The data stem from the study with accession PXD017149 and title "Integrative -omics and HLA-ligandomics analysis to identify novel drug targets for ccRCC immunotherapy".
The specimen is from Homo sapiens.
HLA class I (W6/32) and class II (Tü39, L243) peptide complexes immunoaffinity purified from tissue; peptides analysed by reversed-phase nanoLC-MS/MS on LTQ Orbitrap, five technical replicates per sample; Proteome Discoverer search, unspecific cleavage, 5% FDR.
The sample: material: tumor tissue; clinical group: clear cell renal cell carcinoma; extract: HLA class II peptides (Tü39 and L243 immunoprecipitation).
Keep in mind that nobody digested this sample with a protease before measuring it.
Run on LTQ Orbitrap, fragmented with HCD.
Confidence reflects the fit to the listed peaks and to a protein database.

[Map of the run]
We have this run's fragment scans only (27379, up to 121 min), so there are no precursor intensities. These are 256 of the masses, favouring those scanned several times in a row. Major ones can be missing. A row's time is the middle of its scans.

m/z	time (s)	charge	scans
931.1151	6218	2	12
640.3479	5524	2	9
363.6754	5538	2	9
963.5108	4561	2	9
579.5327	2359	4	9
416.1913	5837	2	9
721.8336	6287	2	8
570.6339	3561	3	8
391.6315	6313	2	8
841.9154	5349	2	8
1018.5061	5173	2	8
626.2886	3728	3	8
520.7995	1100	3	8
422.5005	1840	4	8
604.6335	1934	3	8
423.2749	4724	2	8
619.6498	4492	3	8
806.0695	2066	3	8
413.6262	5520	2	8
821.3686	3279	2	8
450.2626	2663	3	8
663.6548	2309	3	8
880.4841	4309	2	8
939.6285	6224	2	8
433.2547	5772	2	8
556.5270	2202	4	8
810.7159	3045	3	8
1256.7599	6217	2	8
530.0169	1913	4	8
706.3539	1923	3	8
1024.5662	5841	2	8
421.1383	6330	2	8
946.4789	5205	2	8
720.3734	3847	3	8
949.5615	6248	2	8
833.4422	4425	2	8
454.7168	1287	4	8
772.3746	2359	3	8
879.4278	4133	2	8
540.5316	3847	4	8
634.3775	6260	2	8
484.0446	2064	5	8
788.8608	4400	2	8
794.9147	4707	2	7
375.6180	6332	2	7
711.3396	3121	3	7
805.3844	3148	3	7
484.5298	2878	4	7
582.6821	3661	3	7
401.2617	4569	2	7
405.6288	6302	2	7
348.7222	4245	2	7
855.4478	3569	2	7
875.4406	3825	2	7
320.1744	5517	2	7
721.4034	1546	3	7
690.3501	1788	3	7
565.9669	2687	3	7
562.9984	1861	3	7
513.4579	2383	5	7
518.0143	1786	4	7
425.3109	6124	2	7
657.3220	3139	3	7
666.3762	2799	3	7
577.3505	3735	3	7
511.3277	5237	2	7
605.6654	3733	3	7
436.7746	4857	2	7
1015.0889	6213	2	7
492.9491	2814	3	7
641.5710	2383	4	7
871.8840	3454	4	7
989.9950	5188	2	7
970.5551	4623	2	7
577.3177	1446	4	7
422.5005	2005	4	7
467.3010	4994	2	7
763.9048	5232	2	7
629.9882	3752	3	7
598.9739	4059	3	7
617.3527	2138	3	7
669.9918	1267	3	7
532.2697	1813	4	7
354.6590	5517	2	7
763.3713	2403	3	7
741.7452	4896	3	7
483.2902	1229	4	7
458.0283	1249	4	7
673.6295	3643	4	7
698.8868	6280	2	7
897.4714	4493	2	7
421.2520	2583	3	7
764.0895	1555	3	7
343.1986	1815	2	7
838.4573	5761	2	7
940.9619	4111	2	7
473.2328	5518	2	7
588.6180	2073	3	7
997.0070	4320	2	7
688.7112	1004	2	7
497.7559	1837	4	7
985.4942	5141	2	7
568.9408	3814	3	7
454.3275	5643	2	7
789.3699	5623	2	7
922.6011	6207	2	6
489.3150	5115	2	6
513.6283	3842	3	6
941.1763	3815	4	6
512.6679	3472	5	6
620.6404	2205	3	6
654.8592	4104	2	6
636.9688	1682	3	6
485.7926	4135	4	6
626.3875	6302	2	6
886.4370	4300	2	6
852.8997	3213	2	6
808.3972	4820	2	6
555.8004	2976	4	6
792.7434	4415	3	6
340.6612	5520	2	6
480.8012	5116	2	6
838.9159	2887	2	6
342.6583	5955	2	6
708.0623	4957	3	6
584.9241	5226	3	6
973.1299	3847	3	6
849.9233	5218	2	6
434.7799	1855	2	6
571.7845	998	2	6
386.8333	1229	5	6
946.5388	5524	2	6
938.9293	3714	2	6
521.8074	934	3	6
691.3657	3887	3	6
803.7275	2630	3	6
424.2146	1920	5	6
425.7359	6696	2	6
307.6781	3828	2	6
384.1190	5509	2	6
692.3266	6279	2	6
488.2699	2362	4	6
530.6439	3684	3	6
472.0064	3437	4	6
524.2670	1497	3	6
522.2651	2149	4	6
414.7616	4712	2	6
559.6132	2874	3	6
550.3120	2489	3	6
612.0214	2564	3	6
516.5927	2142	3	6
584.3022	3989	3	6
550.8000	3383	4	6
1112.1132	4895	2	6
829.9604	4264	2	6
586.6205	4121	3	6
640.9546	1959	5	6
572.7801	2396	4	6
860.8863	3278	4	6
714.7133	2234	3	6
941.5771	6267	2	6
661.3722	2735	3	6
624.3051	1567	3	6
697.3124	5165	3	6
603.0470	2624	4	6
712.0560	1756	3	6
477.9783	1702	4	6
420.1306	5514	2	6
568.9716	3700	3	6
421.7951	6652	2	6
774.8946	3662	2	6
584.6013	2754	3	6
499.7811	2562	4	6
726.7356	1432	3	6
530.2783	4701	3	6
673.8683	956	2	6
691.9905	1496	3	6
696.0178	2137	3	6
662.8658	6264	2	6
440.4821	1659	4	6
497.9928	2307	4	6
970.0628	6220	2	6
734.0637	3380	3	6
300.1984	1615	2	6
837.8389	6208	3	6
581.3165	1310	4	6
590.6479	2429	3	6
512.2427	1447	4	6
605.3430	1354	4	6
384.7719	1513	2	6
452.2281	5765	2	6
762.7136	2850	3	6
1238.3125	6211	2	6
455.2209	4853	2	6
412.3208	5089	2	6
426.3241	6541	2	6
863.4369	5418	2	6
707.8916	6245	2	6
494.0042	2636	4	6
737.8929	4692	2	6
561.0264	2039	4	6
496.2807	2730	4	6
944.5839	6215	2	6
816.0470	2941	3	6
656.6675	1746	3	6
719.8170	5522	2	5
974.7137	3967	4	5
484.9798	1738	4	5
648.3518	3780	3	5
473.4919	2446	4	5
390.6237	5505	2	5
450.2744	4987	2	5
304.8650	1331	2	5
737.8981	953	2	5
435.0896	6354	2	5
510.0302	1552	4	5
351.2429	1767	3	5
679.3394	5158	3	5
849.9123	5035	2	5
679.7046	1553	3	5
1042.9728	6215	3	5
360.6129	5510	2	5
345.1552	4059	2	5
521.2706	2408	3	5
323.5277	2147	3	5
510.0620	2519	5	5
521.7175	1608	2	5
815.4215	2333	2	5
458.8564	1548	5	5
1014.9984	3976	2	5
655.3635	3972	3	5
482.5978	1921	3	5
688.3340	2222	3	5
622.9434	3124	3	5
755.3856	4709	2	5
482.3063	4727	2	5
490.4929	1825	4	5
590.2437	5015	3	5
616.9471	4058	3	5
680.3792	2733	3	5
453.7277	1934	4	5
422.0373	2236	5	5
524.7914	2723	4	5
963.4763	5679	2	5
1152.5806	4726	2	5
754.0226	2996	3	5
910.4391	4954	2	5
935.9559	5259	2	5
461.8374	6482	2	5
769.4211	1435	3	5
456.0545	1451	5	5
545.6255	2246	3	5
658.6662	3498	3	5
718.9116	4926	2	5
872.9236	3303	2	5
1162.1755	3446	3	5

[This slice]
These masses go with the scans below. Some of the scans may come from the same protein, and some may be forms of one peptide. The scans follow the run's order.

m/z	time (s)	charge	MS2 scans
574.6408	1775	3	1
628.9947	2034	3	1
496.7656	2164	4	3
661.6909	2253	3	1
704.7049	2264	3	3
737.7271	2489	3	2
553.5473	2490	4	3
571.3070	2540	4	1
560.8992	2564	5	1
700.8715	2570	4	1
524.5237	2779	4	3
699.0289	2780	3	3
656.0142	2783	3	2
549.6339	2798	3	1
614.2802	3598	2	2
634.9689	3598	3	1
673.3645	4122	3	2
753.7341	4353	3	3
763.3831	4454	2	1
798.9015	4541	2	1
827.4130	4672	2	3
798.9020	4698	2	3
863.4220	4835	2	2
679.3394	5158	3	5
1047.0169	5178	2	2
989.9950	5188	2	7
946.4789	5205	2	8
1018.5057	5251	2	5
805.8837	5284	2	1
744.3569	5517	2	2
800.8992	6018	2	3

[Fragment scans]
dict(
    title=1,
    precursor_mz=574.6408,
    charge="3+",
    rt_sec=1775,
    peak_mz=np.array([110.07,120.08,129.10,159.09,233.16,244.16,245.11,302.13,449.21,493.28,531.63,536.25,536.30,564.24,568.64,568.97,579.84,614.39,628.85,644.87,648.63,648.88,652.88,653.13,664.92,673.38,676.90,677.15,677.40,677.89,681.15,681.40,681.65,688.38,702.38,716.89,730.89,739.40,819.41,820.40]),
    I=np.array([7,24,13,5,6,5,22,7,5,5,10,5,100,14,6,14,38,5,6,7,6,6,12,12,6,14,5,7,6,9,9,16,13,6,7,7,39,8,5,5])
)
Best match: DYREKRARVVFGPE
Estimated confidence: 60%
Source protein: Major vault protein (MVP, Q14764), if the peptide is right
Assignments:
m/z 120.08: imm(F)
m/z 245.11: y2
m/z 302.13: y3
m/z 449.21: internal YRE
m/z 536.30: y13 3+
m/z 564.24: b4
m/z 568.64: prec-H2O 3+
m/z 568.97: prec-NH3 3+
m/z 579.84: y10 2+
m/z 628.85: b10-NH3 2+
m/z 702.38: b11-NH3 2+
m/z 730.89: b12-NH3 2+
m/z 739.40: b12 2+

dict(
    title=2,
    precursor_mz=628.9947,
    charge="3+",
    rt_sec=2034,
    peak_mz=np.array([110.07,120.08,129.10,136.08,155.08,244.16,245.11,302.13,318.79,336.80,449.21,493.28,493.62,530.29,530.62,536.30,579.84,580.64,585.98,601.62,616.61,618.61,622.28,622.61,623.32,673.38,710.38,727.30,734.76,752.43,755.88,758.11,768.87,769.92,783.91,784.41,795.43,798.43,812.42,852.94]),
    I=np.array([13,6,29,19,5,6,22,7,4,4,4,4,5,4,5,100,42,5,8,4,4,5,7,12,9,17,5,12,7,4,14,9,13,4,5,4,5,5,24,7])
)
Best match: YDYREKRARVVFGPE
Estimated confidence: 60%
Source protein: Major vault protein (MVP, Q14764), if the peptide is right
Assignments:
m/z 120.08: imm(F)
m/z 136.08: imm(Y)
m/z 245.11: y2
m/z 302.13: y3
m/z 449.21: internal YRE
m/z 536.30: y13 3+
m/z 579.84: y10 2+
m/z 623.32: prec-NH3 3+
m/z 710.38: b11-NH3 2+
m/z 727.30: b5
m/z 783.91: b12-NH3 2+
m/z 795.43: y13-NH3 2+
m/z 812.42: b13-NH3 2+
m/z 852.94: y14-NH3 2+

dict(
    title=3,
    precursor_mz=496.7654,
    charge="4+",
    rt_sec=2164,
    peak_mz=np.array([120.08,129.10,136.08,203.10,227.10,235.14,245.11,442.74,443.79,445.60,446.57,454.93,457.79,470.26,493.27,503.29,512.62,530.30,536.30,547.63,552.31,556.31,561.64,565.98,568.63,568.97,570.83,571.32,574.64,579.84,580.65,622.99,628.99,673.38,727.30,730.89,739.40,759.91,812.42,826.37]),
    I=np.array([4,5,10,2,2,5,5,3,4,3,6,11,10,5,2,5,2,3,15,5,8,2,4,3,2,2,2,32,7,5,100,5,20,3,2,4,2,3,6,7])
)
Best match: VYDYREKRARVVFGPE
Estimated confidence: 99%
Source protein: Major vault protein (MVP, Q14764)
Assignments:
m/z 120.08: imm(F)
m/z 136.08: imm(Y)
m/z 227.10: y2-H2O
m/z 235.14: a2
m/z 245.11: y2
m/z 446.57: b10 3+
m/z 512.62: b12 3+
m/z 536.30: y13 3+
m/z 561.64: b13 3+
m/z 570.83: y10-H2O 2+
m/z 574.64: y14 3+
m/z 579.84: y10 2+
m/z 580.65: b14 3+
m/z 628.99: y15 3+
m/z 759.91: b12-NH3 2+
m/z 826.37: b6

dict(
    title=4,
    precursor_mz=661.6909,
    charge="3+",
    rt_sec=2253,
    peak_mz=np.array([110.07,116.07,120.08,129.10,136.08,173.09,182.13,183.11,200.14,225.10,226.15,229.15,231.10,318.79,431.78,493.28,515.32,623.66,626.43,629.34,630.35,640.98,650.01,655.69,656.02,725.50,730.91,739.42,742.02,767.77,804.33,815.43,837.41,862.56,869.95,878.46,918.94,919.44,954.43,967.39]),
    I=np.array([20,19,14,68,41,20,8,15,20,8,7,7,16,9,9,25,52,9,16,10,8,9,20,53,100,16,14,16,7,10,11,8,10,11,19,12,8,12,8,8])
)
Best match: QVYDYREKRARVVFGP
Estimated confidence: 90%
Source protein: Major vault protein (MVP, Q14764)
Assignments:
m/z 116.07: y1
m/z 120.08: imm(F)
m/z 136.08: imm(Y)
m/z 173.09: y2
m/z 200.14: a2
m/z 515.32: y9 2+
m/z 655.69: prec-H2O 3+
m/z 656.02: prec-NH3 3+
m/z 730.91: y12-NH3 2+
m/z 739.42: y12 2+
m/z 869.95: y14-NH3 2+
m/z 878.46: y14 2+
m/z 954.43: b7

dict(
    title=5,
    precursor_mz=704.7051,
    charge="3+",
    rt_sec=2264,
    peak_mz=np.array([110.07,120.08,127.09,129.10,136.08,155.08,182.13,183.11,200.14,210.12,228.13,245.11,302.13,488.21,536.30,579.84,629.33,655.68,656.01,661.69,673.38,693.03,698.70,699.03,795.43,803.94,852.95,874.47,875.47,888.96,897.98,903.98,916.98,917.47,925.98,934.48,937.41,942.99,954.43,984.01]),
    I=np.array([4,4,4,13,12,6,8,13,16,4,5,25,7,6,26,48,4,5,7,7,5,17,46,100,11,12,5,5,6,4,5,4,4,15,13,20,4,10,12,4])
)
Compared with scan 3, this peptide measures about 128.06 Da heavier. Recurring here: that scan's y2 and y10 2+. Shifted by that mass: scan 3's b6 to 954.43 (b7 here).
Best match: QVYDYREKRARVVFGPE
Estimated confidence: 90%
Source protein: Major vault protein (MVP, Q14764)
Assignments:
m/z 120.08: imm(F)
m/z 127.09: internal GP-CO
m/z 136.08: imm(Y)
m/z 155.08: internal GP
m/z 200.14: a2
m/z 210.12: b2-H2O
m/z 228.13: b2
m/z 245.11: y2
m/z 302.13: y3
m/z 488.21: b4-H2O
m/z 579.84: y10 2+
m/z 629.33: y6-H2O
m/z 698.70: prec-H2O 3+
m/z 699.03: prec-NH3 3+
m/z 795.43: y13-NH3 2+
m/z 803.94: y13 2+
m/z 852.95: y14-NH3 2+
m/z 874.47: y8
m/z 925.98: b15-NH3 2+
m/z 934.48: y15-NH3 2+
m/z 942.99: y15 2+
m/z 954.43: b7
m/z 984.01: y16-NH3 2+

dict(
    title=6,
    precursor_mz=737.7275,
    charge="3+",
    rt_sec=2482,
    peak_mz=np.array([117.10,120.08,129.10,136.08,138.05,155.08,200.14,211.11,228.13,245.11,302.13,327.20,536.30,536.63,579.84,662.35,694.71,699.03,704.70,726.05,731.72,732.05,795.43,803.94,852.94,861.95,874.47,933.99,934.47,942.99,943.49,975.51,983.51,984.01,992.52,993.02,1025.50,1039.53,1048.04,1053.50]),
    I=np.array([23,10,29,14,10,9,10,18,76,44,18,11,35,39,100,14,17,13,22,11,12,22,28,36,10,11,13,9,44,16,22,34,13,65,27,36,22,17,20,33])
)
Against scan 5, this peptide measures about 99.07 Da heavier. Shared peaks include that scan's y2, y3, y8, y10 2+, y13 2+ and y15 2+. Moved by the same mass: scan 5's b2 to 327.20 (b3 here), b7 to 1053.50 (b8 here).
Best match: VQVYDYREKRARVVFGPE
Estimated confidence: 90%
Source protein: Major vault protein (MVP, Q14764)
Assignments:
m/z 120.08: imm(F)
m/z 136.08: imm(Y)
m/z 155.08: internal GP
m/z 200.14: a2
m/z 211.11: b2-NH3
m/z 228.13: b2
m/z 245.11: y2
m/z 302.13: y3
m/z 327.20: b3
m/z 579.84: y10 2+
m/z 704.70: y17 3+
m/z 731.72: prec-H2O 3+
m/z 732.05: prec-NH3 3+
m/z 795.43: y13-NH3 2+
m/z 803.94: y13 2+
m/z 852.94: y14-NH3 2+
m/z 874.47: y8
m/z 934.47: y15-NH3 2+
m/z 942.99: y15 2+
m/z 943.49: y15 2+ isotope
m/z 975.51: b16-NH3 2+
m/z 983.51: y16-H2O 2+
m/z 984.01: y16-NH3 2+
m/z 992.52: y16 2+
m/z 993.02: y16 2+ isotope
m/z 1025.50: a8
m/z 1048.04: y17-NH3 2+
m/z 1053.50: b8

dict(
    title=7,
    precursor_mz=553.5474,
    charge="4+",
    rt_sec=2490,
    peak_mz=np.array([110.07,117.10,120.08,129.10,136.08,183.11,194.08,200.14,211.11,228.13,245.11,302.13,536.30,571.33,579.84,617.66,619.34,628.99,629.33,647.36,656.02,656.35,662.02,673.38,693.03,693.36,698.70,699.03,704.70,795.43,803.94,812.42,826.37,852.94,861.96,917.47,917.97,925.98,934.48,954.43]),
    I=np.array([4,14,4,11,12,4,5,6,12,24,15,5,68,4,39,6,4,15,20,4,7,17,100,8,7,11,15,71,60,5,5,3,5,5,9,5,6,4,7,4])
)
The same neutral mass as scan 6, at another charge and at about the same time. Shared peaks include scan 6's b2, y2, y3, y10 2+, y13 2+ and y17 3+.
Best match: VQVYDYREKRARVVFGPE
Estimated confidence: 90%
Source protein: Major vault protein (MVP, Q14764)
Assignments:
m/z 120.08: imm(F)
m/z 136.08: imm(Y)
m/z 200.14: a2
m/z 211.11: b2-NH3
m/z 228.13: b2
m/z 245.11: y2
m/z 302.13: y3
m/z 536.30: y13 3+
m/z 571.33: y10-NH3 2+
m/z 579.84: y10 2+
m/z 628.99: y15 3+
m/z 629.33: y6-H2O
m/z 656.35: b16 3+
m/z 662.02: y16 3+
m/z 704.70: y17 3+
m/z 795.43: y13-NH3 2+
m/z 803.94: y13 2+
m/z 852.94: y14-NH3 2+
m/z 934.48: y15-NH3 2+

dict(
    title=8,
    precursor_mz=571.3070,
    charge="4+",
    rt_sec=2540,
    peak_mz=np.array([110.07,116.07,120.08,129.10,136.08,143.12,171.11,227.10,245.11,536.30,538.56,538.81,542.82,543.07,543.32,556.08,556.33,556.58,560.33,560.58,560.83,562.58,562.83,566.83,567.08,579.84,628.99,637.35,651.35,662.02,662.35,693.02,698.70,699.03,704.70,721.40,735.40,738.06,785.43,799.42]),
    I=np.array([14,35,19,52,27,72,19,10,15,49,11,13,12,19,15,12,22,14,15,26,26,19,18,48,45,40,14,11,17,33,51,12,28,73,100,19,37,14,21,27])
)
Compared with scan 6, this peptide measures about 71.04 Da heavier. Recurring here: that scan's y2, y10 2+ and y17 3+.
Best match: AVQVYDYREKRARVVFGPE
Estimated confidence: 90%
Source protein: Major vault protein (MVP, Q14764)
Assignments:
m/z 120.08: imm(F)
m/z 136.08: imm(Y)
m/z 143.12: a2
m/z 171.11: b2
m/z 227.10: y2-H2O
m/z 245.11: y2
m/z 536.30: y13 3+
m/z 579.84: y10 2+
m/z 628.99: y15 3+
m/z 662.02: y16 3+
m/z 662.35: y16 3+ isotope
m/z 704.70: y17 3+
m/z 785.43: y7-H2O

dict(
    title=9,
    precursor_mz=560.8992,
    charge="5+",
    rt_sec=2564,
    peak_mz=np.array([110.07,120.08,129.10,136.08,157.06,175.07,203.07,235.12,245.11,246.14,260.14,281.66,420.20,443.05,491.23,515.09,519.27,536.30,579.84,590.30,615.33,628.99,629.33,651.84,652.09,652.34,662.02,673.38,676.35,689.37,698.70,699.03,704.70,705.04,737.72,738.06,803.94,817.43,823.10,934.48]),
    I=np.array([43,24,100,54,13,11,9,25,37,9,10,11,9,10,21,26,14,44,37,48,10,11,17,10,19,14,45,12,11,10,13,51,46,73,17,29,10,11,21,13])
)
Relative to scan 8, the neutral mass is about 518.26 Da heavier. Shared peaks include that scan's y2, y10 2+, y13 3+, y15 3+, y16 3+ and y17 3+. Shifted by that mass: scan 8's b2 to 689.37 (b7 here).
Best match: VPHNAAVQVYDYREKRARVVFGPE
Estimated confidence: 90%
Source protein: Major vault protein (MVP, Q14764)
Assignments:
m/z 110.07: imm(H)
m/z 120.08: imm(F)
m/z 136.08: imm(Y)
m/z 235.12: internal PH
m/z 245.11: y2
m/z 260.14: b5 2+
m/z 420.20: internal PHNA
m/z 491.23: internal PHNAA
m/z 519.27: b5
m/z 536.30: y13 3+
m/z 579.84: y10 2+
m/z 590.30: b6
m/z 628.99: y15 3+
m/z 629.33: y6-H2O
m/z 662.02: y16 3+
m/z 689.37: b7
m/z 704.70: y17 3+
m/z 705.04: y17 3+ isotope
m/z 737.72: y18 3+
m/z 738.06: y18 3+ isotope
m/z 803.94: y13 2+
m/z 817.43: b8
m/z 823.10: y21 3+
m/z 934.48: y15-NH3 2+

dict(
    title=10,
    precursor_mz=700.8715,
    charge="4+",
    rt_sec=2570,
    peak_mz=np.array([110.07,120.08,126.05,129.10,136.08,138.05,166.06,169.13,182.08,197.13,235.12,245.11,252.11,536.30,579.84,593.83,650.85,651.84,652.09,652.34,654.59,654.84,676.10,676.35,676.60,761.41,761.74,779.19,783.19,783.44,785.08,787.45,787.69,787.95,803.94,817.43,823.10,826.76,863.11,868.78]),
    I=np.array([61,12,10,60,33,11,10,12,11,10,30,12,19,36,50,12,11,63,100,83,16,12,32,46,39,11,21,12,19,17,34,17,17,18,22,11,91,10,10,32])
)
The same neutral mass as scan 9, in a different charge state and at about the same time. Shared peaks include scan 9's b8, y2, y10 2+, y13 2+, y13 3+ and y21 3+.
Best match: VPHNAAVQVYDYREKRARVVFGPE
Estimated confidence: 90%
Source protein: Major vault protein (MVP, Q14764)
Assignments:
m/z 110.07: imm(H)
m/z 120.08: imm(F)
m/z 136.08: imm(Y)
m/z 169.13: a2
m/z 197.13: b2
m/z 245.11: y2
m/z 536.30: y13 3+
m/z 579.84: y10 2+
m/z 651.84: y22 4+
m/z 652.09: y22 4+ isotope
m/z 652.34: y22 4+ 2nd isotope
m/z 676.10: y23 4+
m/z 676.35: y23 4+ isotope
m/z 676.60: y23 4+ 2nd isotope
m/z 761.41: y19 3+
m/z 761.74: y19 3+ isotope
m/z 785.08: y20 3+
m/z 803.94: y13 2+
m/z 817.43: b8
m/z 823.10: y21 3+
m/z 868.78: y22 3+

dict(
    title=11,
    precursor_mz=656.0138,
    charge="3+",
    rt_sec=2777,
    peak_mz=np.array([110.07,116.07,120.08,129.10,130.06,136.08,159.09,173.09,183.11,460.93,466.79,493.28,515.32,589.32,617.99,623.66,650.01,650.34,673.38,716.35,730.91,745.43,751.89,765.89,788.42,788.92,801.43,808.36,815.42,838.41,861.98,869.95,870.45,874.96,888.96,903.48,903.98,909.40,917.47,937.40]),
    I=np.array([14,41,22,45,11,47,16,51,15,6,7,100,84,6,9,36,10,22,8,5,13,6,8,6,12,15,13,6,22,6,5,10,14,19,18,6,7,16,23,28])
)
Relative to scan 4, this peptide measures about 17.03 Da lighter. Recurring here: that scan's y1, y2 and y9 2+. Shifted by that mass: scan 4's b7 to 937.40.
Best match: [Gln->pyro-Glu]-QVYDYREKRARVVFGP
Estimated confidence: 90%
Source protein: Major vault protein (MVP, Q14764)
Assignments:
m/z 116.07: y1
m/z 120.08: imm(F)
m/z 136.08: imm(Y)
m/z 173.09: y2
m/z 183.11: a2
m/z 515.32: y9 2+
m/z 650.01: prec-H2O 3+
m/z 650.34: prec-NH3 3+
m/z 716.35: b11-NH3 2+
m/z 730.91: y12-NH3 2+
m/z 745.43: y7
m/z 765.89: b12-NH3 2+
m/z 788.42: y13-NH3 2+
m/z 788.92: y13-NH3 2+ isotope
m/z 808.36: b6
m/z 815.42: b13-NH3 2+
m/z 869.95: y14-NH3 2+
m/z 870.45: y14-NH3 2+ isotope
m/z 888.96: b14-NH3 2+
m/z 909.40: a7
m/z 917.47: b15-NH3 2+
m/z 937.40: b7

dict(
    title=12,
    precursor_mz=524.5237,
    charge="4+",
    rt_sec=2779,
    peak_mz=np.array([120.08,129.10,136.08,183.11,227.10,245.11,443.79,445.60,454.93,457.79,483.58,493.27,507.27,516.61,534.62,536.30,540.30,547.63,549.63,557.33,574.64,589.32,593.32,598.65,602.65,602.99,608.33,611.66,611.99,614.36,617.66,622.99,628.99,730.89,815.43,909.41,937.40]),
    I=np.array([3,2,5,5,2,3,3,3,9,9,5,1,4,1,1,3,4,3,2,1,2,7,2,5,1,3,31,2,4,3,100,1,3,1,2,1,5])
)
Against scan 3, this peptide measures about 111.03 Da heavier. The peaks in common include scan 3's y2, y13 3+, y14 3+ and y15 3+. Moved by the same mass, divided by the ion's charge: that scan's b6 to 937.40 (b7 here), b10 3+ to 483.58 (b11 3+ here), b12 3+ to 549.63 (b13 3+ here), b13 3+ to 598.65 (b14 3+ here), b14 3+ to 617.66 (b15 3+ here).
Best match: [Gln->pyro-Glu]-QVYDYREKRARVVFGPE
Estimated confidence: 99%
Source protein: Major vault protein (MVP, Q14764)
Assignments:
m/z 120.08: imm(F)
m/z 136.08: imm(Y)
m/z 183.11: a2
m/z 227.10: y2-H2O
m/z 245.11: y2
m/z 483.58: b11 3+
m/z 507.27: y9-NH3 2+
m/z 516.61: b12 3+
m/z 536.30: y13 3+
m/z 549.63: b13 3+
m/z 574.64: y14 3+
m/z 598.65: b14 3+
m/z 617.66: b15 3+
m/z 628.99: y15 3+
m/z 815.43: b13-NH3 2+
m/z 909.41: a7
m/z 937.40: b7

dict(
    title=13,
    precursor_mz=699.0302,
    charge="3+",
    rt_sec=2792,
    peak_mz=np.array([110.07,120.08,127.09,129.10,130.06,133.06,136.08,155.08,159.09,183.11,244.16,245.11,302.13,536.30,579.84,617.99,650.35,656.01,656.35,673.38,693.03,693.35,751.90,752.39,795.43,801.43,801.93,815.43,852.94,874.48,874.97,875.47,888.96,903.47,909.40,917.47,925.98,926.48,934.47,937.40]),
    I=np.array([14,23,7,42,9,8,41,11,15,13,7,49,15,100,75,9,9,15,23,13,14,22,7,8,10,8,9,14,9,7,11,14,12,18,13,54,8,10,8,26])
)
Relative to scan 5, the neutral mass is about 17.02 Da lighter. Shared peaks include that scan's y2, y3, y8 and y10 2+. Shifted by that mass: scan 5's b7 to 937.40.
Best match: [Gln->pyro-Glu]-QVYDYREKRARVVFGPE
Estimated confidence: 90%
Source protein: Major vault protein (MVP, Q14764)
Assignments:
m/z 120.08: imm(F)
m/z 127.09: internal GP-CO
m/z 136.08: imm(Y)
m/z 155.08: internal GP
m/z 183.11: a2
m/z 245.11: y2
m/z 302.13: y3
m/z 579.84: y10 2+
m/z 693.03: prec-H2O 3+
m/z 693.35: prec-NH3 3+
m/z 795.43: y13-NH3 2+
m/z 815.43: b13-NH3 2+
m/z 852.94: y14-NH3 2+
m/z 874.48: y8
m/z 888.96: b14-NH3 2+
m/z 917.47: b15-NH3 2+
m/z 925.98: b15 2+
m/z 926.48: b15 2+ isotope
m/z 934.47: y15-NH3 2+
m/z 937.40: b7

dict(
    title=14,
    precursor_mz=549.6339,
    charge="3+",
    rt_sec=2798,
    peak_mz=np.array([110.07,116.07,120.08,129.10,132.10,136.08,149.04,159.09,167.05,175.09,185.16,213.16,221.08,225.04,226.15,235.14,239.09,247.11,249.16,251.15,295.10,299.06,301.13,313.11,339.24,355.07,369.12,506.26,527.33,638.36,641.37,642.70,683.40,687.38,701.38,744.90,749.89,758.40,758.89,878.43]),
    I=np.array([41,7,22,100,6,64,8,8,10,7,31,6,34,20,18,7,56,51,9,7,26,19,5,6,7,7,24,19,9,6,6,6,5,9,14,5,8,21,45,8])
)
Best match: ERIKLEAERFENL
Estimated confidence: 80%
Source protein: Serine--tRNA ligase, cytoplasmic (SARS1, P49591), if the peptide is right
Assignments:
m/z 120.08: imm(F)
m/z 132.10: y1
m/z 527.33: b4
m/z 701.38: b11 2+
m/z 749.89: b12-NH3 2+
m/z 758.40: b12 2+
m/z 878.43: y7

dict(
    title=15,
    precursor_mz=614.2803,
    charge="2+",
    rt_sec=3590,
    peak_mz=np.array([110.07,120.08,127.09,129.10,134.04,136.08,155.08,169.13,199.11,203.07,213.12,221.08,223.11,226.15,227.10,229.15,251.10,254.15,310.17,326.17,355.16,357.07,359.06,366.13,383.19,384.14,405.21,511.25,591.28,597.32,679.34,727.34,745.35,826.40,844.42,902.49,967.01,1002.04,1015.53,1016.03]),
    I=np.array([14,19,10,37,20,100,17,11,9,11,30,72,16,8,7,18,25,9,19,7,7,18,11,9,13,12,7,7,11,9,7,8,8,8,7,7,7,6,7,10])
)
Best match: GPVEGAFSVYSD
Estimated confidence: 99%
Source protein: Cathepsin B (CTSB, P07858)
Assignments:
m/z 120.08: imm(F)
m/z 127.09: a2
m/z 134.04: y1
m/z 136.08: imm(Y)
m/z 155.08: b2
m/z 203.07: y2-H2O
m/z 221.08: y2
m/z 223.11: internal YS-CO
m/z 226.15: a3
m/z 251.10: internal YS
m/z 254.15: b3
m/z 326.17: internal PVE
m/z 366.13: y3-H2O
m/z 383.19: b4
m/z 384.14: y3
m/z 405.21: internal AFSV
m/z 511.25: b6
m/z 727.34: b8-H2O
m/z 745.35: b8
m/z 826.40: b9-H2O
m/z 844.42: b9

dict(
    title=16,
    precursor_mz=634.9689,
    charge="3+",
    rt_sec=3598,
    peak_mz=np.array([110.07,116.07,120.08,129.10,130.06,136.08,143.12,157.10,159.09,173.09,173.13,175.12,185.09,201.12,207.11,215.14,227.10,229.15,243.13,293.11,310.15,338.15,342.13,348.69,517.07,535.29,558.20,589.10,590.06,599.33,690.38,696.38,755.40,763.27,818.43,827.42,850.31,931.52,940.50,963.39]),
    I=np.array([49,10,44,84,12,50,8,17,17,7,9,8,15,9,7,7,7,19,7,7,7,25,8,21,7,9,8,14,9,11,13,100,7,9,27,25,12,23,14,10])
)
Best match: SPEDEYELLMPHRISS
Estimated confidence: 90%
Source protein: Germinal center-associated signaling and motility protein (GCSAM, Q8N6F7)
Assignments:
m/z 110.07: imm(H)
m/z 136.08: imm(Y)
m/z 157.10: a2
m/z 173.13: internal IS-CO
m/z 185.09: b2
m/z 201.12: internal IS
m/z 215.14: internal EL-CO
m/z 227.10: internal PE
m/z 243.13: internal EL
m/z 293.11: internal EY
m/z 342.13: internal PED
m/z 348.69: y6 2+
m/z 558.20: b5
m/z 599.33: y5
m/z 696.38: y6
m/z 763.27: internal PEDEYE
m/z 827.42: y7
m/z 850.31: b7
m/z 940.50: y8
m/z 963.39: b8

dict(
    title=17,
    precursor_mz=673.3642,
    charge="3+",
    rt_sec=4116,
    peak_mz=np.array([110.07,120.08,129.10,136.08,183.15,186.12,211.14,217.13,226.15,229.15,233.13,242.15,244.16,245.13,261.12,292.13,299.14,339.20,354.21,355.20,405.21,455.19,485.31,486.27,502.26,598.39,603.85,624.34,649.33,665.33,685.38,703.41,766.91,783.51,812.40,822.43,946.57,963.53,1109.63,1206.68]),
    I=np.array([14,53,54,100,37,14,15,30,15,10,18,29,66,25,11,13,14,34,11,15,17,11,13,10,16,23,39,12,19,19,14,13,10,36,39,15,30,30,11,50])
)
Best match: FPLQYYPYYGKLLQPK
Estimated confidence: 99%
Source protein: Sodium/potassium-transporting ATPase subunit beta-1 (ATP1B1, P05026)
Assignments:
m/z 120.08: imm(F)
m/z 129.10: y1-H2O
m/z 136.08: imm(Y)
m/z 183.15: internal PL-CO
m/z 186.12: internal GK
m/z 211.14: internal PL
m/z 217.13: a2
m/z 226.15: y2-H2O
m/z 233.13: internal YP-CO
m/z 242.15: internal LQ
m/z 244.16: y2
m/z 245.13: b2
m/z 261.12: internal YP
m/z 292.13: internal QY
m/z 339.20: internal PLQ
m/z 354.21: y3-H2O
m/z 355.20: y3-NH3
m/z 405.21: internal LQY
m/z 455.19: internal QYY
m/z 485.31: y4
m/z 486.27: b4
m/z 502.26: internal PLQY
m/z 598.39: y5
m/z 603.85: y10 2+
m/z 624.34: y15 3+
m/z 649.33: b5
m/z 665.33: internal PLQYY
m/z 685.38: y11 2+
m/z 766.91: y12 2+
m/z 783.51: y7
m/z 812.40: b6
m/z 822.43: y13-NH3 2+
m/z 946.57: y8
m/z 1109.63: y9
m/z 1206.68: y10

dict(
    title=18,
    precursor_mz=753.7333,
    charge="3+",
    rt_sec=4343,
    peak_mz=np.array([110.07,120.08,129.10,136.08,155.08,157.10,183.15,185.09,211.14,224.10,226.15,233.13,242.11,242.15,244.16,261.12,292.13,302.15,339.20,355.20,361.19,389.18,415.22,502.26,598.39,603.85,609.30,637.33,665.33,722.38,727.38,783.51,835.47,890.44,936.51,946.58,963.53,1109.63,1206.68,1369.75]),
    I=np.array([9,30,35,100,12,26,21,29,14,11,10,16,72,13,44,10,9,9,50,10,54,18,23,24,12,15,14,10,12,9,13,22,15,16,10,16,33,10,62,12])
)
Relative to scan 17, the neutral mass is about 241.11 Da heavier. The peaks in common include scan 17's y2, y5, y7, y9, y10 and y10 2+. Shifted by that mass: scan 17's b4 to 727.38 (b7 here), b5 to 890.44 (b8 here).
Best match: SPGFPLQYYPYYGKLLQPK
Estimated confidence: 99%
Source protein: Sodium/potassium-transporting ATPase subunit beta-1 (ATP1B1, P05026)
Assignments:
m/z 120.08: imm(F)
m/z 129.10: y1-H2O
m/z 136.08: imm(Y)
m/z 155.08: internal PG
m/z 157.10: a2
m/z 183.15: internal PL-CO
m/z 185.09: b2
m/z 211.14: internal PL
m/z 224.10: b3-H2O
m/z 226.15: y2-H2O
m/z 233.13: internal YP-CO
m/z 242.11: b3
m/z 242.15: internal LQ
m/z 244.16: y2
m/z 261.12: internal YP
m/z 292.13: internal QY
m/z 302.15: internal PGF
m/z 339.20: internal PLQ
m/z 355.20: y3-NH3
m/z 361.19: a4
m/z 389.18: b4
m/z 502.26: internal PLQY
m/z 598.39: y5
m/z 603.85: y10 2+
m/z 609.30: internal PYYGK
m/z 665.33: internal PLQYY
m/z 722.38: internal PYYGKL
m/z 727.38: b7
m/z 783.51: y7
m/z 890.44: b8
m/z 1109.63: y9
m/z 1206.68: y10
m/z 1369.75: y11

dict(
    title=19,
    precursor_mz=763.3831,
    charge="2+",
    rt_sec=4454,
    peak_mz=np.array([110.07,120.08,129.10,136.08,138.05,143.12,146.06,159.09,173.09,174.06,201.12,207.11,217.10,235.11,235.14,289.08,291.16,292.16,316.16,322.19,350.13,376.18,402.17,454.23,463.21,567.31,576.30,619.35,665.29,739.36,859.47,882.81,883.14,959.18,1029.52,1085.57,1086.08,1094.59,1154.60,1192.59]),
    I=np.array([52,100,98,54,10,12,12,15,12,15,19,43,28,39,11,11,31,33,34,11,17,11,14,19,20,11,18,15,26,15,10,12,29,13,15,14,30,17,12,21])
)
Best match: FSVYSDFLLYKSG
Estimated confidence: 99%
Source protein: Cathepsin B (CTSB, P07858)
Assignments:
m/z 120.08: imm(F)
m/z 136.08: imm(Y)
m/z 207.11: a2
m/z 217.10: b2-H2O
m/z 235.11: b2
m/z 291.16: y3
m/z 292.16: internal YK
m/z 316.16: b3-H2O
m/z 350.13: internal SDF
m/z 376.18: internal DFL
m/z 454.23: y4
m/z 463.21: internal SDFL
m/z 567.31: y5
m/z 1029.52: y9
m/z 1192.59: y10

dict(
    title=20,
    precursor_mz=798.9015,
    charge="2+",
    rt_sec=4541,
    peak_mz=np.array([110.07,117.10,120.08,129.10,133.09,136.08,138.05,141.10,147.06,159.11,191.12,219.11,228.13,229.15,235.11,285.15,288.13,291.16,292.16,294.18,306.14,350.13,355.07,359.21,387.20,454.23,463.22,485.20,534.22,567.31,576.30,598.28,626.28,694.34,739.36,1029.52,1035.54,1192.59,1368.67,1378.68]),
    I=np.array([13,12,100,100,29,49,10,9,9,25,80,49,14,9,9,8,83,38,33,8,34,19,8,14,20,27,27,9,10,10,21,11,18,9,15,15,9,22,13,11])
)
Relative to scan 19, the neutral mass is about 71.04 Da heavier. Recurring here: that scan's y3, y4, y5, y9 and y10. Shifted by that mass: that scan's b2 to 306.14 (b3 here).
Best match: AFSVYSDFLLYKSG
Estimated confidence: 99%
Source protein: Cathepsin B (CTSB, P07858)
Assignments:
m/z 120.08: imm(F)
m/z 136.08: imm(Y)
m/z 191.12: a2
m/z 219.11: b2
m/z 235.11: internal FS
m/z 288.13: b3-H2O
m/z 291.16: y3
m/z 292.16: internal YK
m/z 306.14: b3
m/z 350.13: internal SDF
m/z 387.20: b4-H2O
m/z 454.23: y4
m/z 463.22: internal SDFL
m/z 567.31: y5
m/z 1029.52: y9
m/z 1192.59: y10
m/z 1378.68: y12

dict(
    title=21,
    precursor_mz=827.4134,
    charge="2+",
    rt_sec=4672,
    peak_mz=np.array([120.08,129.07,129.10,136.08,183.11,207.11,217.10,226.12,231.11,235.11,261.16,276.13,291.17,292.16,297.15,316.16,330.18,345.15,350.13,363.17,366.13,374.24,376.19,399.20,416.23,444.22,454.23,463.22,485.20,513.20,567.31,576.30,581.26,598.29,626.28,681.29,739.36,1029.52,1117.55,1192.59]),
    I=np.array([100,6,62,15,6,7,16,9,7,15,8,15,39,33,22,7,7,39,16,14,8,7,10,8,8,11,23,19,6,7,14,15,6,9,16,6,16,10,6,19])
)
Against scan 20, the neutral mass is about 57.02 Da heavier. Recurring here: that scan's y3, y4, y5, y9 and y10. Shifted by that mass: that scan's b2 to 276.13 (b3 here), b3 to 363.17 (b4 here).
Best match: GAFSVYSDFLLYKSG
Estimated confidence: 99%
Source protein: Cathepsin B (CTSB, P07858)
Assignments:
m/z 120.08: imm(F)
m/z 129.07: b2
m/z 136.08: imm(Y)
m/z 207.11: internal FS-CO
m/z 217.10: internal FS-H2O
m/z 235.11: internal FS
m/z 261.16: internal FL
m/z 276.13: b3
m/z 291.17: y3
m/z 292.16: internal YK
m/z 345.15: b4-H2O
m/z 350.13: internal SDF
m/z 363.17: b4
m/z 366.13: internal YSD
m/z 374.24: internal FLL
m/z 376.19: internal DFL
m/z 444.22: b5-H2O
m/z 454.23: y4
m/z 463.22: internal SDFL
m/z 513.20: internal YSDF
m/z 567.31: y5
m/z 1029.52: y9
m/z 1192.59: y10

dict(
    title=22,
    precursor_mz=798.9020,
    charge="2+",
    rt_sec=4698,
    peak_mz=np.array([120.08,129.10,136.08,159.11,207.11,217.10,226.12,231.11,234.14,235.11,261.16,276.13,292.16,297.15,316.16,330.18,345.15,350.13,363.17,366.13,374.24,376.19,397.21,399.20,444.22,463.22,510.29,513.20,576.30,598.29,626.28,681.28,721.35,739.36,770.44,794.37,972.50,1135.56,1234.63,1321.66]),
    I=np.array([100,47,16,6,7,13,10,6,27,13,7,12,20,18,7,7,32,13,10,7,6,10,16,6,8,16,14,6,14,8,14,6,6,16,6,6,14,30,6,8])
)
Relative to scan 21, the neutral mass is about 57.02 Da lighter. Recurring here: scan 21's b3 and b4. Moved by the same mass: scan 21's y3 to 234.14 (y2 here), y4 to 397.21 (y3 here), y5 to 510.29 (y4 here), y9 to 972.50 (y8 here), y10 to 1135.56 (y9 here).
Best match: GAFSVYSDFLLYKS
Estimated confidence: 99%
Source protein: Cathepsin B (CTSB, P07858)
Assignments:
m/z 120.08: imm(F)
m/z 136.08: imm(Y)
m/z 207.11: internal FS-CO
m/z 217.10: internal FS-H2O
m/z 234.14: y2
m/z 235.11: internal FS
m/z 261.16: internal FL
m/z 276.13: b3
m/z 292.16: internal YK
m/z 345.15: b4-H2O
m/z 350.13: internal SDF
m/z 363.17: b4
m/z 366.13: internal YSD
m/z 374.24: internal FLL
m/z 376.19: internal DFL
m/z 397.21: y3
m/z 444.22: b5-H2O
m/z 463.22: internal SDFL
m/z 510.29: y4
m/z 513.20: internal YSDF
m/z 770.44: y6
m/z 972.50: y8
m/z 1135.56: y9
m/z 1234.63: y10
m/z 1321.66: y11

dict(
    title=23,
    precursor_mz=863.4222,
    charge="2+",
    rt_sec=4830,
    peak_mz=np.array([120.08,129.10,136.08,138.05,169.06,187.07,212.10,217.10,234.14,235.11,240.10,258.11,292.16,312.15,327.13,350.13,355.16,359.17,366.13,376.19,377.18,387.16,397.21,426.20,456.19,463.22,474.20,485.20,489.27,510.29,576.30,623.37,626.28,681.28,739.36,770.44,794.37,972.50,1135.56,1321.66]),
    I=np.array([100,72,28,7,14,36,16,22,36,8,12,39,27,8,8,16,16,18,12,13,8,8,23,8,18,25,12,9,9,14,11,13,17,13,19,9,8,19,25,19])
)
Against scan 22, this peptide measures about 129.04 Da heavier. Shared peaks include scan 22's y2, y3, y4, y6, y8, y9 and y11.
Best match: EGAFSVYSDFLLYKS
Estimated confidence: 99%
Source protein: Cathepsin B (CTSB, P07858)
Assignments:
m/z 120.08: imm(F)
m/z 136.08: imm(Y)
m/z 169.06: b2-H2O
m/z 187.07: b2
m/z 217.10: internal FS-H2O
m/z 234.14: y2
m/z 235.11: internal FS
m/z 240.10: b3-H2O
m/z 258.11: b3
m/z 292.16: internal YK
m/z 350.13: internal SDF
m/z 366.13: internal YSD
m/z 376.19: internal DFL
m/z 387.16: b4-H2O
m/z 397.21: y3
m/z 463.22: internal SDFL
m/z 474.20: b5-H2O
m/z 489.27: internal DFLL
m/z 510.29: y4
m/z 623.37: y5
m/z 770.44: y6
m/z 972.50: y8
m/z 1135.56: y9
m/z 1321.66: y11

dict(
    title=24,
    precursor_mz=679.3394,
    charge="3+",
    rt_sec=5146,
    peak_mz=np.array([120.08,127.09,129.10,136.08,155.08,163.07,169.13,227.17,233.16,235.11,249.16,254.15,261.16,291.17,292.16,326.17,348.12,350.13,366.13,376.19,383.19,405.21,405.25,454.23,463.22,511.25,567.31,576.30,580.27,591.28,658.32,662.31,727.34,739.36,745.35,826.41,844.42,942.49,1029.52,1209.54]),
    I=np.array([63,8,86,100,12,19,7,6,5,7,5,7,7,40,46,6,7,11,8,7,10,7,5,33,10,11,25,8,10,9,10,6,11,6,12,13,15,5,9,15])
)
Compared with scan 21, the neutral mass is about 382.18 Da heavier. Recurring here: scan 21's y3, y4, y5 and y9. Moved by the same mass: that scan's b2 to 511.25 (b6 here), b3 to 658.32 (b7 here), b4 to 745.35 (b8 here).
Best match: GPVEGAFSVYSDFLLYKSG
Estimated confidence: 99%
Source protein: Cathepsin B (CTSB, P07858)
Assignments:
m/z 120.08: imm(F)
m/z 127.09: a2
m/z 136.08: imm(Y)
m/z 155.08: b2
m/z 163.07: y2
m/z 227.17: internal LL
m/z 233.16: internal FL-CO
m/z 235.11: internal FS
m/z 254.15: b3
m/z 261.16: internal FL
m/z 291.17: y3
m/z 292.16: internal YK
m/z 326.17: internal PVE
m/z 348.12: internal YSD-H2O
m/z 350.13: internal SDF
m/z 366.13: internal YSD
m/z 376.19: internal DFL
m/z 383.19: b4
m/z 405.21: internal AFSV
m/z 405.25: internal LYK
m/z 454.23: y4
m/z 463.22: internal SDFL
m/z 511.25: b6
m/z 567.31: y5
m/z 658.32: b7
m/z 727.34: b8-H2O
m/z 745.35: b8
m/z 826.41: b9-H2O
m/z 844.42: b9
m/z 942.49: y8
m/z 1029.52: y9
m/z 1209.54: b12

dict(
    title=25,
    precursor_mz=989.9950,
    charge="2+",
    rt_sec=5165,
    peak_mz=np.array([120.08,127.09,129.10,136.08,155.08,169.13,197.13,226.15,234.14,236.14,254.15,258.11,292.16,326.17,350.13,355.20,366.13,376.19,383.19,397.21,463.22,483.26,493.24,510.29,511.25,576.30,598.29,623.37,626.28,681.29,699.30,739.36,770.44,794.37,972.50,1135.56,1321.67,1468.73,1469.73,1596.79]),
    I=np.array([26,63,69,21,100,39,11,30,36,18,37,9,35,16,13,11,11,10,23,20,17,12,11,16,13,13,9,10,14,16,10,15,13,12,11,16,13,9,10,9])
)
Relative to scan 24, this peptide measures about 57.02 Da lighter. Shared peaks include scan 24's b2, b3, b4 and b6. Shifted by that mass: scan 24's y3 to 234.14 (y2 here), y4 to 397.21 (y3 here), y5 to 510.29 (y4 here), y9 to 972.50 (y8 here).
Best match: GPVEGAFSVYSDFLLYKS
Estimated confidence: 99%
Source protein: Cathepsin B (CTSB, P07858)
Assignments:
m/z 120.08: imm(F)
m/z 127.09: a2
m/z 136.08: imm(Y)
m/z 155.08: b2
m/z 169.13: internal PV-CO
m/z 197.13: internal PV
m/z 226.15: a3
m/z 234.14: y2
m/z 236.14: b3-H2O
m/z 254.15: b3
m/z 258.11: internal EGA
m/z 292.16: internal YK
m/z 326.17: internal PVE
m/z 350.13: internal SDF
m/z 355.20: a4
m/z 366.13: internal YSD
m/z 376.19: internal DFL
m/z 383.19: b4
m/z 397.21: y3
m/z 463.22: internal SDFL
m/z 483.26: a6
m/z 493.24: b6-H2O
m/z 510.29: y4
m/z 511.25: b6
m/z 623.37: y5
m/z 770.44: y6
m/z 972.50: y8
m/z 1135.56: y9
m/z 1321.67: y11
m/z 1468.73: y12
m/z 1469.73: y12 isotope
m/z 1596.79: y14

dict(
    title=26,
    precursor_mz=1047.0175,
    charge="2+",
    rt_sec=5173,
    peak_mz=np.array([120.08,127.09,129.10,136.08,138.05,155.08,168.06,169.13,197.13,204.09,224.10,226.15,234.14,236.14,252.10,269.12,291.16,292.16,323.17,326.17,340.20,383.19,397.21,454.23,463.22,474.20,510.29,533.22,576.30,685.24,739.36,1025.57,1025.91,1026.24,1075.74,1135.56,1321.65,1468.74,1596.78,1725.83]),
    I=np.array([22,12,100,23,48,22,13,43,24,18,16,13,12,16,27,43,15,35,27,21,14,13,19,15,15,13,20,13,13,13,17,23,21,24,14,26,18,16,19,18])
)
Compared with scan 25, the neutral mass is about 114.04 Da heavier. The peaks in common include that scan's y2, y3, y4, y9, y11, y12 and y14. Shifted by that mass: scan 25's b2 to 269.12 (b3 here).
Best match: NGPVEGAFSVYSDFLLYKS
Estimated confidence: 99%
Source protein: Cathepsin B (CTSB, P07858)
Assignments:
m/z 120.08: imm(F)
m/z 136.08: imm(Y)
m/z 234.14: y2
m/z 252.10: b3-NH3
m/z 269.12: b3
m/z 326.17: internal PVE
m/z 383.19: internal GPVE
m/z 397.21: y3
m/z 454.23: internal PVEGA
m/z 463.22: internal SDFL
m/z 510.29: y4
m/z 1135.56: y9
m/z 1321.65: y11
m/z 1468.74: y12
m/z 1596.78: y14
m/z 1725.83: y15

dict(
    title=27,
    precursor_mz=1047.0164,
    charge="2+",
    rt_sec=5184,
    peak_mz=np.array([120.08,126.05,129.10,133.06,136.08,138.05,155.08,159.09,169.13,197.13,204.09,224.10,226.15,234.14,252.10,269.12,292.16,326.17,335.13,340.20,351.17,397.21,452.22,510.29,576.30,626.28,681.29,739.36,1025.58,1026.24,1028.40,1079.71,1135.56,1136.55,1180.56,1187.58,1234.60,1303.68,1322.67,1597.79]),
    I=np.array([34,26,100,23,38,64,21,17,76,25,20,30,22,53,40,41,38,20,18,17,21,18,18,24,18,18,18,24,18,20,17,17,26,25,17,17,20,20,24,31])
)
The same precursor as scan 26 and at about the same time. Shared peaks include scan 26's b3, y2, y3, y4 and y9.
Best match: NGPVEGAFSVYSDFLLYKS
Estimated confidence: 90%
Source protein: Cathepsin B (CTSB, P07858)
Assignments:
m/z 120.08: imm(F)
m/z 136.08: imm(Y)
m/z 234.14: y2
m/z 252.10: b3-NH3
m/z 269.12: b3
m/z 326.17: internal PVE
m/z 351.17: b4-NH3
m/z 397.21: y3
m/z 510.29: y4
m/z 1135.56: y9

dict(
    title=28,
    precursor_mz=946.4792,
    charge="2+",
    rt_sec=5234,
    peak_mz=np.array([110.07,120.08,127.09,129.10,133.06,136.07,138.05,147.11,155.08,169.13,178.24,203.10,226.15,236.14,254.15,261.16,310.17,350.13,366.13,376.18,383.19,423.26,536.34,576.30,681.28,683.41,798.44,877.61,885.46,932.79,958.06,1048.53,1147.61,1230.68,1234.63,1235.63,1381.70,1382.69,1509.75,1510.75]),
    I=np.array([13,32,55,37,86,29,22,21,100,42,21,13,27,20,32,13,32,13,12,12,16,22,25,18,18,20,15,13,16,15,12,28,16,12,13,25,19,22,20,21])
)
Relative to scan 25, the neutral mass is about 87.03 Da lighter. Shared peaks include scan 25's b2, b3 and b4. Shifted by that mass: scan 25's y2 to 147.11 (y1 here), y3 to 310.17 (y2 here), y4 to 423.26 (y3 here), y5 to 536.34 (y4 here), y6 to 683.41 (y5 here).
Best match: GPVEGAFSVYSDFLLYK
Estimated confidence: 99%
Source protein: Cathepsin B (CTSB, P07858)
Assignments:
m/z 120.08: imm(F)
m/z 127.09: a2
m/z 129.10: y1-H2O
m/z 136.07: imm(Y)
m/z 147.11: y1
m/z 155.08: b2
m/z 226.15: a3
m/z 236.14: b3-H2O
m/z 254.15: b3
m/z 261.16: internal FL
m/z 310.17: y2
m/z 350.13: internal SDF
m/z 366.13: internal YSD
m/z 376.18: internal DFL
m/z 383.19: b4
m/z 423.26: y3
m/z 536.34: y4
m/z 683.41: y5
m/z 798.44: y6
m/z 885.46: y7
m/z 1048.53: y8
m/z 1147.61: y9
m/z 1234.63: y10
m/z 1381.70: y11
m/z 1509.75: y13
m/z 1510.75: y13 isotope

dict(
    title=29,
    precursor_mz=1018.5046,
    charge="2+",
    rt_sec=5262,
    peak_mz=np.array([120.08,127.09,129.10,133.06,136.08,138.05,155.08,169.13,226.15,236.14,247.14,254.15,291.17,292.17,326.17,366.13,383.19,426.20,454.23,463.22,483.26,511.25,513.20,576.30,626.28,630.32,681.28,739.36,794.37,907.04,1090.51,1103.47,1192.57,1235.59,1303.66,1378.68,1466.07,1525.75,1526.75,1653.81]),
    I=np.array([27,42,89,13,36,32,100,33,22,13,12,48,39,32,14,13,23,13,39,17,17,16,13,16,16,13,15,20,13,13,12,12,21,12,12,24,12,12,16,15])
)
The same neutral mass as scan 24, in a different charge state, but 2 min later. Recurring here: scan 24's b2, b3, b4, b6, y3 and y4.
Best match: GPVEGAFSVYSDFLLYKSG
Estimated confidence: 90%
Source protein: Cathepsin B (CTSB, P07858)
Assignments:
m/z 120.08: imm(F)
m/z 127.09: a2
m/z 136.08: imm(Y)
m/z 155.08: b2
m/z 226.15: a3
m/z 236.14: b3-H2O
m/z 254.15: b3
m/z 291.17: y3
m/z 292.17: internal YK
m/z 326.17: internal PVE
m/z 366.13: internal YSD
m/z 383.19: b4
m/z 454.23: y4
m/z 463.22: internal SDFL
m/z 483.26: a6
m/z 511.25: b6
m/z 513.20: internal YSDF
m/z 1192.57: y10
m/z 1378.68: y12
m/z 1525.75: y13
m/z 1526.75: y13 isotope
m/z 1653.81: y15

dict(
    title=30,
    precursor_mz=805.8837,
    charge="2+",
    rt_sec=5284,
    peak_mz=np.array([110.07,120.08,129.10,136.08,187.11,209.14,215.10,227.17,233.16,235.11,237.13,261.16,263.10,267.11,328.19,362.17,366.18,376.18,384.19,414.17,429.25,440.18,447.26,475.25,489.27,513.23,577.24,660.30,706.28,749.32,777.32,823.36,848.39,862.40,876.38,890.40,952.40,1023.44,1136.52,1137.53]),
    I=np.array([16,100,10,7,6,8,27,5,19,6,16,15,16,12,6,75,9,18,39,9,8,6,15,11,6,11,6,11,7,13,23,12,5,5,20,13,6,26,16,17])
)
Best match: no reliable match
A peptide near this m/z would explain some peaks: VDFLIAEYFEHVE (2+, m/z 805.89): b2 215.10, b3 362.17, y3 384.19, b4 475.25, y4 513.23, y5 660.30, y6 823.36, y7 952.40, y8 1023.44, y9 1136.52

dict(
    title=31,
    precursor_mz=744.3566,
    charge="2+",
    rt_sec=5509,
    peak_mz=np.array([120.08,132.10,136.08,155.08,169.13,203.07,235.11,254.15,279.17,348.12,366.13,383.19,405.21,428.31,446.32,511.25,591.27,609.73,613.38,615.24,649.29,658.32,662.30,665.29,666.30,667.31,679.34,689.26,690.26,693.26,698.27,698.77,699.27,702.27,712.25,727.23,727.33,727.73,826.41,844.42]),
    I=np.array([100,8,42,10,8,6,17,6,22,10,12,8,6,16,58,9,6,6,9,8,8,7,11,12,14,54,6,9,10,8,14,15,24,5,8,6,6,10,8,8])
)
Relative to scan 15, the neutral mass is about 260.15 Da heavier. Shared peaks include scan 15's b2, b3, b4, b6 and b9.
Best match: GPVEGAFSVYSDFL
Estimated confidence: 99%
Source protein: Cathepsin B (CTSB, P07858)
Assignments:
m/z 120.08: imm(F)
m/z 132.10: y1
m/z 136.08: imm(Y)
m/z 155.08: b2
m/z 254.15: b3
m/z 279.17: y2
m/z 348.12: internal YSD-H2O
m/z 366.13: internal YSD
m/z 383.19: b4
m/z 405.21: internal AFSV
m/z 511.25: b6
m/z 658.32: b7
m/z 727.33: b8-H2O
m/z 826.41: b9-H2O
m/z 844.42: b9

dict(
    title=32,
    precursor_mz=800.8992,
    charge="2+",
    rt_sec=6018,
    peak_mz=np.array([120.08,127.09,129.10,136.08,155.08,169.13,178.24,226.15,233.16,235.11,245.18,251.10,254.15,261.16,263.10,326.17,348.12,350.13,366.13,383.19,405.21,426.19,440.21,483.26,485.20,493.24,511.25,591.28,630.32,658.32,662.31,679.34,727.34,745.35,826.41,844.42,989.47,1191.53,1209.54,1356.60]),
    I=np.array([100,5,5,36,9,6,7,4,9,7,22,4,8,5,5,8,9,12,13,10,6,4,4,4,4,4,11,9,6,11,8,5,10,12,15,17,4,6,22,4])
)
Compared with scan 31, this peptide measures about 113.09 Da heavier. The peaks in common include that scan's b2, b3, b4, b6, b7 and b9. Shifted by that mass: that scan's y1 to 245.18 (y2 here).
Best match: GPVEGAFSVYSDFLL
Estimated confidence: 99%
Source protein: Cathepsin B (CTSB, P07858)
Assignments:
m/z 120.08: imm(F)
m/z 127.09: a2
m/z 136.08: imm(Y)
m/z 155.08: b2
m/z 226.15: a3
m/z 233.16: internal FL-CO
m/z 235.11: internal FS
m/z 245.18: y2
m/z 251.10: internal YS
m/z 254.15: b3
m/z 261.16: internal FL
m/z 263.10: internal DF
m/z 326.17: internal PVE
m/z 348.12: internal YSD-H2O
m/z 350.13: internal SDF
m/z 366.13: internal YSD
m/z 383.19: b4
m/z 405.21: internal AFSV
m/z 440.21: b5
m/z 483.26: a6
m/z 493.24: b6-H2O
m/z 511.25: b6
m/z 630.32: a7
m/z 658.32: b7
m/z 727.34: b8-H2O
m/z 745.35: b8
m/z 826.41: b9-H2O
m/z 844.42: b9
m/z 989.47: b10-H2O
m/z 1191.53: b12-H2O
m/z 1209.54: b12
m/z 1356.60: b13

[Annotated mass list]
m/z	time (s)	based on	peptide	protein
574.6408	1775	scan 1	DYREKRARVVFGPE (uncertain)	MVP, if the peptide is right
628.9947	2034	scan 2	YDYREKRARVVFGPE (uncertain)	MVP, if the peptide is right
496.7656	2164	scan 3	VYDYREKRARVVFGPE	MVP
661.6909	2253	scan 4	QVYDYREKRARVVFGP	MVP
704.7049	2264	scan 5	QVYDYREKRARVVFGPE	MVP
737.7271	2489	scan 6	VQVYDYREKRARVVFGPE	MVP
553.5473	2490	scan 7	VQVYDYREKRARVVFGPE	MVP
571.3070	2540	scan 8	AVQVYDYREKRARVVFGPE	MVP
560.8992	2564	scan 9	VPHNAAVQVYDYREKRARVVFGPE	MVP
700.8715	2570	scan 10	VPHNAAVQVYDYREKRARVVFGPE	MVP
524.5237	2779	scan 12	[Gln->pyro-Glu]-QVYDYREKRARVVFGPE	MVP
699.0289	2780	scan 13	[Gln->pyro-Glu]-QVYDYREKRARVVFGPE	MVP
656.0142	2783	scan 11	[Gln->pyro-Glu]-QVYDYREKRARVVFGP	MVP
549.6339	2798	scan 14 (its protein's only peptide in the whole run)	ERIKLEAERFENL (uncertain)	SARS1, if the peptide is right (rests on one peptide)
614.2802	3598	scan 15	GPVEGAFSVYSD	CTSB
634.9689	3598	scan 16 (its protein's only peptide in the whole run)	SPEDEYELLMPHRISS	GCSAM (rests on one peptide)
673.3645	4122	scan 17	FPLQYYPYYGKLLQPK	ATP1B1
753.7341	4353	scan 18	SPGFPLQYYPYYGKLLQPK	ATP1B1
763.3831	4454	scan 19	FSVYSDFLLYKSG	CTSB
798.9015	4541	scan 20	AFSVYSDFLLYKSG	CTSB
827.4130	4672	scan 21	GAFSVYSDFLLYKSG	CTSB
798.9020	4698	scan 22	GAFSVYSDFLLYKS	CTSB
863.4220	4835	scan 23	EGAFSVYSDFLLYKS	CTSB
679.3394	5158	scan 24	GPVEGAFSVYSDFLLYKSG	CTSB
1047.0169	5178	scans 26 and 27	NGPVEGAFSVYSDFLLYKS	CTSB
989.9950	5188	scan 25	GPVEGAFSVYSDFLLYKS	CTSB
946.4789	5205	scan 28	GPVEGAFSVYSDFLLYK	CTSB
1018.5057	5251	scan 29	GPVEGAFSVYSDFLLYKSG	CTSB
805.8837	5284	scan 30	unlabelled	-
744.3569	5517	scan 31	GPVEGAFSVYSDFL	CTSB
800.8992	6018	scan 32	GPVEGAFSVYSDFLL	CTSB

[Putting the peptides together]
- Scans 3, 4, 5, 6, 7, 8, 9, 10, 11, 12 and 13: 6 peptides of Major vault protein (MVP, Q14764). These scans cover residues 462-485 of its 893 residues. Scans 1 and 2 may belong here too.
- Scans 15, 19, 20, 21, 22, 23, 24, 25, 26, 27, 28, 29, 31 and 32: 12 peptides of Cathepsin B (CTSB, P07858). These scans cover residues 246-265 of its 339 residues.
- Scans 17 and 18: 2 peptides of Sodium/potassium-transporting ATPase subunit beta-1 (ATP1B1, P05026). These scans cover residues 235-253 of its 303 residues.